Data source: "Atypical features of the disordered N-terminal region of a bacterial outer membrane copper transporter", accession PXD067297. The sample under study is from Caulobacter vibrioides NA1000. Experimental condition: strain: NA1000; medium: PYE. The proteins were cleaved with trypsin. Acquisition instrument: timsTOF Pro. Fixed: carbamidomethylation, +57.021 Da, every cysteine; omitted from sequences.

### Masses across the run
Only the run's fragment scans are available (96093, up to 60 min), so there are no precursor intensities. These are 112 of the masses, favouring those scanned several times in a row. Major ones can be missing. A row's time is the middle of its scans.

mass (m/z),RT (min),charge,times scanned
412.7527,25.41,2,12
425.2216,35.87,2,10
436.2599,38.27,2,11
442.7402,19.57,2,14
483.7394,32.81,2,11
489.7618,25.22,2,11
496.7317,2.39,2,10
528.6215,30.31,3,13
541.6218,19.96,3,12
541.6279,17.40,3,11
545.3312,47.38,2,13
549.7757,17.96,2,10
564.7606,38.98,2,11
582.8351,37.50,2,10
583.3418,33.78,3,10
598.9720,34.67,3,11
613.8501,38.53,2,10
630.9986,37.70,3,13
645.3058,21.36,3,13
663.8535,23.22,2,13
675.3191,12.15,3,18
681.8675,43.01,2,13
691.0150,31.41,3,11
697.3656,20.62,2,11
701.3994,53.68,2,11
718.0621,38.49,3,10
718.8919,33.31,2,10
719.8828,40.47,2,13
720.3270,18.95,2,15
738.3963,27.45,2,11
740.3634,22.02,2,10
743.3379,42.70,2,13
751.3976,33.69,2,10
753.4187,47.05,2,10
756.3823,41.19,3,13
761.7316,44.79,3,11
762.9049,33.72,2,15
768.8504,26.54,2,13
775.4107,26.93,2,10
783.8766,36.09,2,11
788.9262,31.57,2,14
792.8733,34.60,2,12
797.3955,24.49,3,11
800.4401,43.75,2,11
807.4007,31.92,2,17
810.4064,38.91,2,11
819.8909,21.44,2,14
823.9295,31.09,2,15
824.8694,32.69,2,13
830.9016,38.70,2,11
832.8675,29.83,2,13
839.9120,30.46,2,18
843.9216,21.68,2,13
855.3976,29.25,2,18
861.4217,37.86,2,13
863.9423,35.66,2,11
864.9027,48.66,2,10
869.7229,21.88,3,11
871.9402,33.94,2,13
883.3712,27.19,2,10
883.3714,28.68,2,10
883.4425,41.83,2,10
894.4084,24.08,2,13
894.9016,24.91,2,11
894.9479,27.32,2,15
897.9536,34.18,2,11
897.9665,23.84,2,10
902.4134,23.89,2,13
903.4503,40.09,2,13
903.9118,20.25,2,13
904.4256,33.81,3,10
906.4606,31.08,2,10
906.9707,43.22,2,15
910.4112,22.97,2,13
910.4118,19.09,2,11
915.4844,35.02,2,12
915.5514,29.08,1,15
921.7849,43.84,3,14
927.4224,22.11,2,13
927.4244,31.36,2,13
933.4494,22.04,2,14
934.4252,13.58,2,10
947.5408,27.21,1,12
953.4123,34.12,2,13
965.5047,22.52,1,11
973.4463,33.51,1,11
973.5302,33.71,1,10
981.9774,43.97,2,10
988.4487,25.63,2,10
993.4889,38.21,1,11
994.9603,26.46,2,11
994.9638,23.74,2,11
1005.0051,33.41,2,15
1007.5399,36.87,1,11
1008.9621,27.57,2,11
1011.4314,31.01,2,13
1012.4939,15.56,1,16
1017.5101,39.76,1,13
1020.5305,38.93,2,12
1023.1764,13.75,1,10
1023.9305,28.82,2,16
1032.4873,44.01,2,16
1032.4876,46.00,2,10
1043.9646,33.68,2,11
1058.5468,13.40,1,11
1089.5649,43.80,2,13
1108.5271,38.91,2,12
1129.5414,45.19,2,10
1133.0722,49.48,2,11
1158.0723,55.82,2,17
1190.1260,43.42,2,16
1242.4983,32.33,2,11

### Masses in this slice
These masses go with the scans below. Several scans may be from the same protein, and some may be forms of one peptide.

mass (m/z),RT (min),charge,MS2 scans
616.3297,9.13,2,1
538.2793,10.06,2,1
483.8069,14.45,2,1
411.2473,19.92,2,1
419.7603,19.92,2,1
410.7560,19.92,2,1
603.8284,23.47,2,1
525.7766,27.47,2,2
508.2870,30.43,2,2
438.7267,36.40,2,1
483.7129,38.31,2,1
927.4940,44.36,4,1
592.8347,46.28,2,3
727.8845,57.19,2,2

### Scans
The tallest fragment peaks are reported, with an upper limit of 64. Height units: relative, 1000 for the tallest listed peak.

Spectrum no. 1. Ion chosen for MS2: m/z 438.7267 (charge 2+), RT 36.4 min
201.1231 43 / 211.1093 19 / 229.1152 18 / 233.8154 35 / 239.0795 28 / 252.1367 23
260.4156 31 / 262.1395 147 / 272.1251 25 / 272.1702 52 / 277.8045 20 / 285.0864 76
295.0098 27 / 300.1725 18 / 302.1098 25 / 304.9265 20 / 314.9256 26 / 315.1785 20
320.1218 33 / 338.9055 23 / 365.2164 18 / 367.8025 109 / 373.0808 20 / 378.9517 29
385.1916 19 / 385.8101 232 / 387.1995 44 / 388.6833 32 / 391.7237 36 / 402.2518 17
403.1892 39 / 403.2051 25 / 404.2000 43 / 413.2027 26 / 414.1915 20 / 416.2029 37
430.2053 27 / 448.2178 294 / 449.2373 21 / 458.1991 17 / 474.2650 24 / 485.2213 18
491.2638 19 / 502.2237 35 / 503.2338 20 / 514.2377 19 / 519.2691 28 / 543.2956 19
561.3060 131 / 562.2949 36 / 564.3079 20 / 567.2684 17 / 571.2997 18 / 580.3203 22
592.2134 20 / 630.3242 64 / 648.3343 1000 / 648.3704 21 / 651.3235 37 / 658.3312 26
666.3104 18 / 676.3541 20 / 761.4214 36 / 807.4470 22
Fragment ions: [(262.14, "y2 +DK"), (448.22, "y3 +W"), (561.31, "y4 +L"), (648.33, "y5 +S"), (761.42, "y6 +L"), (229.12, "b2 +DL"), (543.30, "y4-H2O"), (630.32, "y5-H2O"), (211.11, "b2-H2O"), (201.12, "a2"), (430.21, "p-NH3^2+"), (300.17, "internal-LW"), (387.20, "internal-SLW")]
Hits:
1. DLSLWDK (99%)
Protein: ABC transporter ATP-binding protein (CCNA_03483, A0A0H3CCD9)

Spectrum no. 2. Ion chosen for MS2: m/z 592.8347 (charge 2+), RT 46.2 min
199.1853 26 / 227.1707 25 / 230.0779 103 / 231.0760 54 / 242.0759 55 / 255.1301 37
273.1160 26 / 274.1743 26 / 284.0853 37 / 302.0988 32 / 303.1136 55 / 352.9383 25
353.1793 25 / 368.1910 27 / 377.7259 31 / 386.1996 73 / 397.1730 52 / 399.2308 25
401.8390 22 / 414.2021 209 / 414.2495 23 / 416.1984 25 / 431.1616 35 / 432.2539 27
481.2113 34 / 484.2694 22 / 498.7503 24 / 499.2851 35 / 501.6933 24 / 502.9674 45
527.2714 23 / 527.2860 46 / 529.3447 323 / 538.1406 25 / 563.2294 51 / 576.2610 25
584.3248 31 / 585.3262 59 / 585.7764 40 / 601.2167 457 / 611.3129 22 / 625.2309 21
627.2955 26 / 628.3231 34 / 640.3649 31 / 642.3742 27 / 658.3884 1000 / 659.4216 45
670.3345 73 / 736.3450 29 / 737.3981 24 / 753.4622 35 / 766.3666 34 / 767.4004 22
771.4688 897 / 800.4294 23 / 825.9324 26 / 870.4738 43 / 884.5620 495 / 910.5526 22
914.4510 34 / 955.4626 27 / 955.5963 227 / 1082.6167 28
Fragment ions: [(529.34, "y4"), (658.39, "y5 +E"), (771.47, "y6 +I"), (884.56, "y7 +L"), (955.60, "y8 +A"), (230.08, "b2 +ND"), (414.20, "b4 +AL"), (527.29, "b5 +I"), (753.46, "y6-H2O"), (377.73, "y6-NH3^2+"), (284.09, "b3-NH3"), (397.17, "b4-NH3"), (766.37, "b7-H2O"), (273.12, "a3"), (499.29, "a5"), (584.32, "p-NH3^2+")]
Hits:
1. NDALIEQILR (99%)
Protein: ABC transporter ATP-binding protein (CCNA_03483, A0A0H3CCD9)

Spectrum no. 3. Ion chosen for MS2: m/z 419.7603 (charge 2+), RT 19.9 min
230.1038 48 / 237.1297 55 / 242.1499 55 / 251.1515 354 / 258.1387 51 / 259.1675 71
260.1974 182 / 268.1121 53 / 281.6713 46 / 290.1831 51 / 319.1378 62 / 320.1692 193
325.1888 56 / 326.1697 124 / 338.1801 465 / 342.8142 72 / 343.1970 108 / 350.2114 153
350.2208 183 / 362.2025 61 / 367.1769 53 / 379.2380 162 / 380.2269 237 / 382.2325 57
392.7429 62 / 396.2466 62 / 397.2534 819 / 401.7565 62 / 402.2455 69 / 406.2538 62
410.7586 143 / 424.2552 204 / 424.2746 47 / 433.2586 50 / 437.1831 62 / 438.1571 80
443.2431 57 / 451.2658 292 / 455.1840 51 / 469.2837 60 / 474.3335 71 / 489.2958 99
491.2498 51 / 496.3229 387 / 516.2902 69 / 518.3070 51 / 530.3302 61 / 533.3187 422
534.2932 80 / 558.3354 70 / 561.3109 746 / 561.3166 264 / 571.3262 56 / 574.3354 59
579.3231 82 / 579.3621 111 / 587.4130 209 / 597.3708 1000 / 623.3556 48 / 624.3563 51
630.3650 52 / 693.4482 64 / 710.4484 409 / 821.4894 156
Fragment ions: [(260.20, "y2 +LK"), (397.25, "y3 +H"), (496.32, "y4 +V"), (597.37, "y5 +T"), (710.45, "y6 +L"), (242.15, "b2 +QL"), (343.20, "b3 +T"), (579.32, "b5 +VH"), (380.23, "y3-NH3"), (579.36, "y5-H2O"), (290.18, "y5-H2O^2+"), (325.19, "b3-H2O"), (326.17, "b3-NH3"), (424.26, "b4-H2O"), (561.32, "b5-H2O"), (410.76, "p-H2O^2+"), (251.15, "internal-HL"), (320.17, "internal-TVH-H2O"), (338.18, "internal-TVH"), (350.22, "internal-VHL"), (451.27, "internal-LTVH")]
Hits:
1. QLTVHLK (98%)
Protein: ABC transporter ATP-binding protein (CCNA_03483, A0A0H3CCD9)

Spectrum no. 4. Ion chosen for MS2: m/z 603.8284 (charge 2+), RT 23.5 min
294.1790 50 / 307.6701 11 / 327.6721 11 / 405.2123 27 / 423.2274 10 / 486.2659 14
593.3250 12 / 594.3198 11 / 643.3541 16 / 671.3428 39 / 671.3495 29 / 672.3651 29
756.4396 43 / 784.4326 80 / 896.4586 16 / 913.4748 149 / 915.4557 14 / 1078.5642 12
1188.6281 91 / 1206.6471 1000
Fragment ions: [(294.18, "y2 +FK"), (423.23, "y3 +E"), (593.33, "y5 +GI"), (486.27, "b4"), (307.67, "b5^2+ +Q"), (671.35, "b6 +G"), (784.43, "b7 +I"), (913.47, "b8 +E"), (405.21, "y3-H2O"), (896.46, "b8-NH3"), (643.35, "a6"), (756.44, "a7"), (1206.65, "p")]
Hits:
1. RLSEQGIEFK (99%)
Protein: ABC transporter ATP-binding protein (CCNA_03483, A0A0H3CCD9)

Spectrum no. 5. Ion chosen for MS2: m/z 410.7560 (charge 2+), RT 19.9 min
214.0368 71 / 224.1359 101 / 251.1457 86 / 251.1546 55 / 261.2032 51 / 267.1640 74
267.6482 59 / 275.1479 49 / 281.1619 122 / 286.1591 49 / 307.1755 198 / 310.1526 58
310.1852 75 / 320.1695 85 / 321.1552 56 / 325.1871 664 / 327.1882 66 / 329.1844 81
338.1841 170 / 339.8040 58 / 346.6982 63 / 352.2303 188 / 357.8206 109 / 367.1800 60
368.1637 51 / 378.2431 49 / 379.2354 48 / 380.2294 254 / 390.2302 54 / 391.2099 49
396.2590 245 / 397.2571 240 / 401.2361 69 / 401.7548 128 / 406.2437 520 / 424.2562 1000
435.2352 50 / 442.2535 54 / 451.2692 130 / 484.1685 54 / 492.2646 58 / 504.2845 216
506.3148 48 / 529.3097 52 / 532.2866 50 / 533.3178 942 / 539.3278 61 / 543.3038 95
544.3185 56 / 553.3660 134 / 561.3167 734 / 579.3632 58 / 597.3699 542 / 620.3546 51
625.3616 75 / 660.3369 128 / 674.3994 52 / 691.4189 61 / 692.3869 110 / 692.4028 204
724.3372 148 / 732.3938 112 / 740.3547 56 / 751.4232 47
Fragment ions: nothing assigned
Hits: not identified

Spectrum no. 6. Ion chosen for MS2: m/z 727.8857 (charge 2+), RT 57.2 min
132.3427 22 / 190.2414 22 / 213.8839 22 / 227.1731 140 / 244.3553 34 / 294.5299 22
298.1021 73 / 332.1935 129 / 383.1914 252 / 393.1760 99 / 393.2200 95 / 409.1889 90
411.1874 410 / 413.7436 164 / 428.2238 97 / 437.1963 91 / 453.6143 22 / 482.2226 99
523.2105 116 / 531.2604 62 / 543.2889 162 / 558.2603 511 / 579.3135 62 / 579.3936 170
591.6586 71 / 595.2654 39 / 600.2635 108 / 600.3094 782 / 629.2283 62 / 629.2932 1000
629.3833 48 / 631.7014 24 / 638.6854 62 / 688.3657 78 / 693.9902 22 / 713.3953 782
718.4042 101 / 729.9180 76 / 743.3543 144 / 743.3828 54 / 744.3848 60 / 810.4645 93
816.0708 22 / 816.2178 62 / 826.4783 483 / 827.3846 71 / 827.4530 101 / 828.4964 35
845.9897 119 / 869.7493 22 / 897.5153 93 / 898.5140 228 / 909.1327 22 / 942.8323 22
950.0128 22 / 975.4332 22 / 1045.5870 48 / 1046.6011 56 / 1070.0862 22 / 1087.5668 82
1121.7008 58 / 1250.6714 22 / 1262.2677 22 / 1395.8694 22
Fragment ions: [(332.19, "y4"), (543.29, "y6 +PN"), (600.31, "y7 +G"), (713.40, "y8 +L"), (826.48, "y9 +L"), (413.74, "y9^2+"), (897.52, "y10 +A"), (298.10, "b3 +(pyro)-QGE"), (411.19, "b4 +I"), (558.26, "b5 +F"), (629.29, "b6 +A"), (393.18, "b4-H2O"), (383.19, "a4")]
Hits:
1. (pyro)-QGEIFALLGPNGAGK (99%)
Protein: ABC transporter ATP-binding protein (CCNA_03483, A0A0H3CCD9)

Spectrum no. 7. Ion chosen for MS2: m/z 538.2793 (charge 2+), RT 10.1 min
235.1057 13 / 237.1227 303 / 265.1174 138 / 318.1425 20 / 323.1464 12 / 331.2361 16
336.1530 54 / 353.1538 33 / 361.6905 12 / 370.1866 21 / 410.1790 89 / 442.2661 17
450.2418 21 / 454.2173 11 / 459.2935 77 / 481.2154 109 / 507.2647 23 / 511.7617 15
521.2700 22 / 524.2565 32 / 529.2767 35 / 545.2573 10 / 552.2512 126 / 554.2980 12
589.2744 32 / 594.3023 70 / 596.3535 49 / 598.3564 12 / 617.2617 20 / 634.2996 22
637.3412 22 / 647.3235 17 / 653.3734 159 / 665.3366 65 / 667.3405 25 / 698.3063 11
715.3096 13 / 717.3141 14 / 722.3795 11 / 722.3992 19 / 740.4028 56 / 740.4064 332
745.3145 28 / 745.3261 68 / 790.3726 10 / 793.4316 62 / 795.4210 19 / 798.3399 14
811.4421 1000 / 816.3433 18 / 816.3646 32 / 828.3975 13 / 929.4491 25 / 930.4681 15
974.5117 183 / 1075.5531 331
Fragment ions: [(331.24, "y3 +ALK"), (459.29, "y4 +Q"), (596.35, "y5 +H"), (653.37, "y6 +G"), (740.41, "y7 +S"), (811.44, "y8 +A"), (974.51, "y9 +Y"), (265.12, "b2 +TY"), (336.15, "b3 +A"), (617.26, "b6 +SGH"), (745.33, "b7 +Q"), (816.36, "b8 +A"), (929.45, "b9 +L"), (442.27, "y4-NH3"), (722.40, "y7-H2O"), (793.43, "y8-H2O"), (318.14, "b3-H2O"), (237.12, "a2"), (589.27, "a6"), (529.28, "p-H2O^2+"), (1075.55, "p"), (235.11, "internal-YA"), (323.15, "internal-GHQ"), (410.18, "internal-SGHQ")]
Hits:
1. TYASGHQALK (99%)
Protein: ABC transporter ATP-binding protein (CCNA_03483, A0A0H3CCD9)

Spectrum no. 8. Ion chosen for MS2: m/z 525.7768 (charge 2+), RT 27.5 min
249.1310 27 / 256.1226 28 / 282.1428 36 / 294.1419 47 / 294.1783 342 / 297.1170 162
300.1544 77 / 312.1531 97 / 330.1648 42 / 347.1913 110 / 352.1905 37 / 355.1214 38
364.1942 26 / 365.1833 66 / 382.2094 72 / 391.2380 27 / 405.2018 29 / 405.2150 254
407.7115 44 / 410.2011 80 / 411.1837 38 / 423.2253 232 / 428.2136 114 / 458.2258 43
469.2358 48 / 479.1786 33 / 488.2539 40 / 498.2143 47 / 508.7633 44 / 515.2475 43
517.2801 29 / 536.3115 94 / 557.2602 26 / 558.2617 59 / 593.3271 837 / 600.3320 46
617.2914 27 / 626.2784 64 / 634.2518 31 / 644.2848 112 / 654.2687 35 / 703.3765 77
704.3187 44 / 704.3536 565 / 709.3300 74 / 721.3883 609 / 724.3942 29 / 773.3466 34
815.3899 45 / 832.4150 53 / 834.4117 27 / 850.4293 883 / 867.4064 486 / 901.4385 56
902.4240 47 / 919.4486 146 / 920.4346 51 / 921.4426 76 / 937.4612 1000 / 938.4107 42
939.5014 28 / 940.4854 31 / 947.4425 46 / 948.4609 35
Relative to scan 4, this peptide measures about 156.10 Da lighter. The peaks in common include scan 4's y2, y3 and y5. Shifted by that mass: scan 4's b4 to 330.16 (b3 here), b6 to 515.25 (b5 here).
Fragment ions: [(294.18, "y2 +FK"), (423.23, "y3 +E"), (536.31, "y4 +I"), (593.33, "y5 +G"), (721.39, "y6 +Q"), (850.43, "y7 +E"), (937.46, "y8 +S"), (469.24, "y8^2+"), (330.16, "b3 +LSE"), (458.23, "b4 +Q"), (515.25, "b5 +G"), (405.22, "y3-H2O"), (703.38, "y6-H2O"), (704.35, "y6-NH3"), (352.19, "y6-H2O^2+"), (832.42, "y7-H2O"), (919.45, "y8-H2O"), (920.43, "y8-NH3"), (312.15, "b3-H2O"), (498.21, "b5-NH3"), (282.14, "internal-GIE-H2O"), (300.15, "internal-GIE"), (428.21, "internal-EQGI")]
Hits:
1. LSEQGIEFK (99%)
Protein: ABC transporter ATP-binding protein (CCNA_03483, A0A0H3CCD9)

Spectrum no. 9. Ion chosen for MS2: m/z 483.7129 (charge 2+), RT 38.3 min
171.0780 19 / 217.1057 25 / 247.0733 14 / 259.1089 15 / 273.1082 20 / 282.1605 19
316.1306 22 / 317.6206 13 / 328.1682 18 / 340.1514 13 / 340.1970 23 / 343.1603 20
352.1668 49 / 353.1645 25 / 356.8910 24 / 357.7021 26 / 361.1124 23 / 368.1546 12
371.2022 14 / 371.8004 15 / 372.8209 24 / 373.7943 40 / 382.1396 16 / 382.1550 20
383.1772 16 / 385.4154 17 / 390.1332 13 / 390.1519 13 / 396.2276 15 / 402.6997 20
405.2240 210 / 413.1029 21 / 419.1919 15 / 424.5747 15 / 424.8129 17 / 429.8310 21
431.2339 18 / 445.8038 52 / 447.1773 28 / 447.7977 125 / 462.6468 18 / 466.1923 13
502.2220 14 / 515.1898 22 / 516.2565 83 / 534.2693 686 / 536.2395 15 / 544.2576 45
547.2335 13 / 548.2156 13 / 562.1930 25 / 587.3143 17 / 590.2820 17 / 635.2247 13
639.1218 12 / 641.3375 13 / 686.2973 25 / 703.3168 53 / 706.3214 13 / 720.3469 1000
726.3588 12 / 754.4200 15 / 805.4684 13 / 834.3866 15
Fragment ions: [(405.22, "y3 +MVR"), (534.27, "y4 +E"), (720.35, "y5 +W"), (247.07, "b2 +DM"), (562.19, "b4 +WE"), (516.26, "y4-H2O"), (703.32, "y5-NH3"), (352.17, "y5-NH3^2+")]
Hits:
1. DMWEMVR (90%)
Protein: ABC transporter ATP-binding protein (CCNA_03483, A0A0H3CCD9)

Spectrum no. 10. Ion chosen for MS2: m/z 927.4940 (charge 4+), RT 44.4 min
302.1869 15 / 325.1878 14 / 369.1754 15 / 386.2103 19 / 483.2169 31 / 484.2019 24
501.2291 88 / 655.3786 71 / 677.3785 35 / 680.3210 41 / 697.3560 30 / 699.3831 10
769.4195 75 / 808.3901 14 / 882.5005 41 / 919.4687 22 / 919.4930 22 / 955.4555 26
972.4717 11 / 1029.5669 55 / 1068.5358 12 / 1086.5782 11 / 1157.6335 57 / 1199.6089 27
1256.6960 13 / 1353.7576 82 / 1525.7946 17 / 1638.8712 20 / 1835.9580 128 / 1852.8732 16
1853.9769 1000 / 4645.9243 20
Fragment ions: [(697.36, "y13^2+"), (1853.98, "b16"), (1157.63, "b20^2+"), (1835.96, "b16-H2O")]
Hits:
1. (ac)-M(ox)LCMRVRNPVALAIVAFSLLVAGQAWSFELSAK (30%)
2. (ac)-MLCM(ox)RVRNPVALAIVAFSLLVAGQAWSFELSAK (20%)
The site of the modification is ambiguous.
Protein: Polyketide cyclase/lipid transport protein (CCNA_02117, A0A0H3CB55), if the peptide is right
Apparently also in the isolation window: QSLGDPVQFINPSAVGPK, charge 2, m/z 927.49; its peaks: b5 501.23, y7 655.38, y8 769.42, y9 882.50, b9 972.47, y10 1029.57, b11 1199.61, y12 1256.70, y13 1353.76, y15 1525.79

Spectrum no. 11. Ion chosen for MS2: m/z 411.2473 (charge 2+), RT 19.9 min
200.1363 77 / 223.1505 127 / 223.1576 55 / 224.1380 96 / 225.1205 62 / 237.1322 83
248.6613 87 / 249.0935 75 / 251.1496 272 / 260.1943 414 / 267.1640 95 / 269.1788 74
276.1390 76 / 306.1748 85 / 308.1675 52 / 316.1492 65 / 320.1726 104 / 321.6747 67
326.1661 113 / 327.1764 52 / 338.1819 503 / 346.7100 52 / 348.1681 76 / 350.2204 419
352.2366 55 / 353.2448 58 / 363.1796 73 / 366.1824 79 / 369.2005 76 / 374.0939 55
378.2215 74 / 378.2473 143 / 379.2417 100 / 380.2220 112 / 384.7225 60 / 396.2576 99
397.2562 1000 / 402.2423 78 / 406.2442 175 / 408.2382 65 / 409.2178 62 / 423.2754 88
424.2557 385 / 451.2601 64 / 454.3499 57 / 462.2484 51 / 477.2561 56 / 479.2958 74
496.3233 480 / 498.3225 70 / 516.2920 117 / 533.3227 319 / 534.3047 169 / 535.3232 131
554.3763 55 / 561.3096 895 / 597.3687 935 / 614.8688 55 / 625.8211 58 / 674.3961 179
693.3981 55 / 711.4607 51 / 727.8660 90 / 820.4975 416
Relative to scan 3, this peptide measures about 17.03 Da lighter. The peaks in common include scan 3's y2, y3, y4 and y5. Shifted by that mass: scan 3's b2 to 225.12, b3 to 326.17.
Fragment ions: [(260.19, "y2 +LK"), (397.26, "y3 +H"), (496.32, "y4 +V"), (248.66, "y4^2+"), (597.37, "y5 +T"), (225.12, "b2 +(pyro)-QL"), (326.17, "b3 +T"), (379.24, "y3-H2O"), (380.22, "y3-NH3"), (479.30, "y4-NH3"), (402.24, "p-H2O^2+"), (338.18, "internal-TVH"), (451.26, "internal-LTVH")]
Hits:
1. (pyro)-QLTVHLK (90%)
Protein: ABC transporter ATP-binding protein (CCNA_03483, A0A0H3CCD9)

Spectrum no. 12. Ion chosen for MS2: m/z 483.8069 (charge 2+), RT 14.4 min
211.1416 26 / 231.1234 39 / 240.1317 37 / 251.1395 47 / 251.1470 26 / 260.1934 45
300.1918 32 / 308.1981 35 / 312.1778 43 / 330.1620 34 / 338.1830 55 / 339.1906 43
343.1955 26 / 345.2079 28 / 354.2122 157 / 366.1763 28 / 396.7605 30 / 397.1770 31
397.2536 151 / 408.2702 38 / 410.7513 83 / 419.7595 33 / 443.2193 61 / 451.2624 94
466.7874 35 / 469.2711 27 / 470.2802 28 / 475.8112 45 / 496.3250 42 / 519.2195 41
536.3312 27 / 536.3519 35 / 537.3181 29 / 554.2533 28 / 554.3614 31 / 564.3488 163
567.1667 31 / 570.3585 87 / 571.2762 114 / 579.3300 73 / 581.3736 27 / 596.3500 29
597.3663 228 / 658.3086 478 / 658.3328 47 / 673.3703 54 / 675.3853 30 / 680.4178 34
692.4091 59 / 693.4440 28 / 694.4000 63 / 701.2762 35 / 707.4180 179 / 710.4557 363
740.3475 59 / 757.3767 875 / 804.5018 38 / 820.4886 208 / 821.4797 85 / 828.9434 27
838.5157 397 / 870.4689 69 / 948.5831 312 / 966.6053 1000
Compared with scan 3, this peptide measures about 128.09 Da heavier. The peaks in common include that scan's y2, y3, y4, y5 and y6. Moved by the same mass: that scan's b5 to 707.42 (b6 here).
Fragment ions: [(260.19, "y2 +LK"), (397.25, "y3 +H"), (496.33, "y4 +V"), (597.37, "y5 +T"), (710.46, "y6 +L"), (838.52, "y7 +Q"), (419.76, "y7^2+"), (570.36, "b5"), (707.42, "b6 +H"), (354.21, "b6^2+"), (820.49, "b7 +L"), (410.75, "b7^2+"), (821.48, "y7-NH3"), (240.13, "b2-NH3"), (345.21, "b6-H2O^2+"), (966.61, "p"), (338.18, "internal-TVH"), (343.20, "internal-QLT"), (451.26, "internal-LTVH")]
Hits:
1. KQLTVHLK (99%)
Protein: ABC transporter ATP-binding protein (CCNA_03483, A0A0H3CCD9)

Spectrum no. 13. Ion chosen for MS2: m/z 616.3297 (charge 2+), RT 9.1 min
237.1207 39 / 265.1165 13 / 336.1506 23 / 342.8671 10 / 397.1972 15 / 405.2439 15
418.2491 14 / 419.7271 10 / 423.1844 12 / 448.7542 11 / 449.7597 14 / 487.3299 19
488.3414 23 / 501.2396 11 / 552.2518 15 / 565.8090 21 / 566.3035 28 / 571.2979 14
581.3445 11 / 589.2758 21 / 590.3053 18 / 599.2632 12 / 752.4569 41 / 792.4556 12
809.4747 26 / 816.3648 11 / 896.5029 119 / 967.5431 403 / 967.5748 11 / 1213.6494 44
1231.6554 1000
Relative to scan 7, this peptide measures about 156.10 Da heavier. Recurring here: that scan's b2, b3 and b8. Shifted by that mass: scan 7's y3 to 487.33 (y4 here), y5 to 752.46 (y6 here), y6 to 809.47 (y7 here), y7 to 896.50 (y8 here), y8 to 967.54 (y9 here).
Fragment ions: [(487.33, "y4"), (752.46, "y6 +HQ"), (809.47, "y7 +G"), (405.24, "y7^2+"), (896.50, "y8 +S"), (448.75, "y8^2+"), (967.54, "y9 +A"), (565.81, "y10^2+ +Y"), (265.12, "b2 +TY"), (336.15, "b3 +A"), (423.18, "b4 +S"), (816.36, "b8"), (792.46, "y7-NH3"), (599.26, "b6-H2O"), (237.12, "a2"), (1231.66, "p")]
Hits:
1. TYASGHQALKR (99%)
Protein: ABC transporter ATP-binding protein (CCNA_03483, A0A0H3CCD9)

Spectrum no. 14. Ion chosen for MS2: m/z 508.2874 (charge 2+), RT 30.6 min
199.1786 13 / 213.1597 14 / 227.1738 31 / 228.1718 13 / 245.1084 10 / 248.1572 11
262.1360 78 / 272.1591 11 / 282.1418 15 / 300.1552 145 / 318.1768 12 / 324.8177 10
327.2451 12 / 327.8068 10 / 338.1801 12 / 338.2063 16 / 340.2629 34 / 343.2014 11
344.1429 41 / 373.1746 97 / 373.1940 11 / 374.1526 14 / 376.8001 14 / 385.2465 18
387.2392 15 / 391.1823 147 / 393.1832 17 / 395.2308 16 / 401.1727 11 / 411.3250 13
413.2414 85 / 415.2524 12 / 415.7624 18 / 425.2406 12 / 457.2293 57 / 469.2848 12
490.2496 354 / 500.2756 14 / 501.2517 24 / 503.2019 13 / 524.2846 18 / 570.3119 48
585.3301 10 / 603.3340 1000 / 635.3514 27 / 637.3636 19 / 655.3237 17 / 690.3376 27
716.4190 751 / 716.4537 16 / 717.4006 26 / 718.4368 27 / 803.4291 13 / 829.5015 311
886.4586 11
Fragment ions: [(262.14, "y2 +DK"), (391.18, "y3 +E"), (490.25, "y4 +V"), (603.33, "y5 +L"), (716.42, "y6 +I"), (829.50, "y7 +I"), (415.25, "y7^2+"), (300.16, "b3 +GEI"), (413.24, "b4 +I"), (373.17, "y3-H2O"), (374.15, "y3-NH3"), (282.14, "b3-H2O"), (395.23, "b4-H2O"), (272.16, "a3"), (385.25, "a4"), (199.18, "internal-II-CO"), (213.16, "internal-LV"), (227.17, "internal-II"), (344.14, "internal-VED"), (457.23, "internal-LVED")]
Hits:
1. GEIILVEDK (99%)
Protein: ABC transporter ATP-binding protein (CCNA_03483, A0A0H3CCD9)

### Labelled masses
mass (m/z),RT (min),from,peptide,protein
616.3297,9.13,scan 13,TYASGHQALKR,ABC transporter ATP-binding protein (A0A0H3CCD9)
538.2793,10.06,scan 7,TYASGHQALK,ABC transporter ATP-binding protein (A0A0H3CCD9)
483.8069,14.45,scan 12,KQLTVHLK,ABC transporter ATP-binding protein (A0A0H3CCD9)
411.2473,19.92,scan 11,(pyro)-QLTVHLK,ABC transporter ATP-binding protein (A0A0H3CCD9)
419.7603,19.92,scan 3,QLTVHLK,ABC transporter ATP-binding protein (A0A0H3CCD9)
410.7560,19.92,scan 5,unlabelled,-
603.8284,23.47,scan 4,RLSEQGIEFK,ABC transporter ATP-binding protein (A0A0H3CCD9)
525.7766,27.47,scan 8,LSEQGIEFK,ABC transporter ATP-binding protein (A0A0H3CCD9)
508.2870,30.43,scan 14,GEIILVEDK,ABC transporter ATP-binding protein (A0A0H3CCD9)
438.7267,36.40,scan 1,DLSLWDK,ABC transporter ATP-binding protein (A0A0H3CCD9)
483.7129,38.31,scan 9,DMWEMVR,ABC transporter ATP-binding protein (A0A0H3CCD9)
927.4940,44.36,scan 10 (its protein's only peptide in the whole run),(ac)-M(ox)LCMRVRNPVALAIVAFSLLVAGQAWSFELSAK (only a guess),"Polyketide cyclase/lipid transport protein (A0A0H3CB55), if the peptide is right (rests on one peptide)"
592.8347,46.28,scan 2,NDALIEQILR,ABC transporter ATP-binding protein (A0A0H3CCD9)
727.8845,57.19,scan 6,(pyro)-QGEIFALLGPNGAGK,ABC transporter ATP-binding protein (A0A0H3CCD9)

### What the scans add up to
- Scans 1, 2, 3, 4, 6, 7, 8, 9, 11, 12, 13 and 14: 11 peptides of ABC transporter ATP-binding protein (CCNA_03483, A0A0H3CCD9). These scans cover residues 19-29, 36-50, 117-133, 178-184, 216-224, 234-241 and 284-293 of its 314 residues.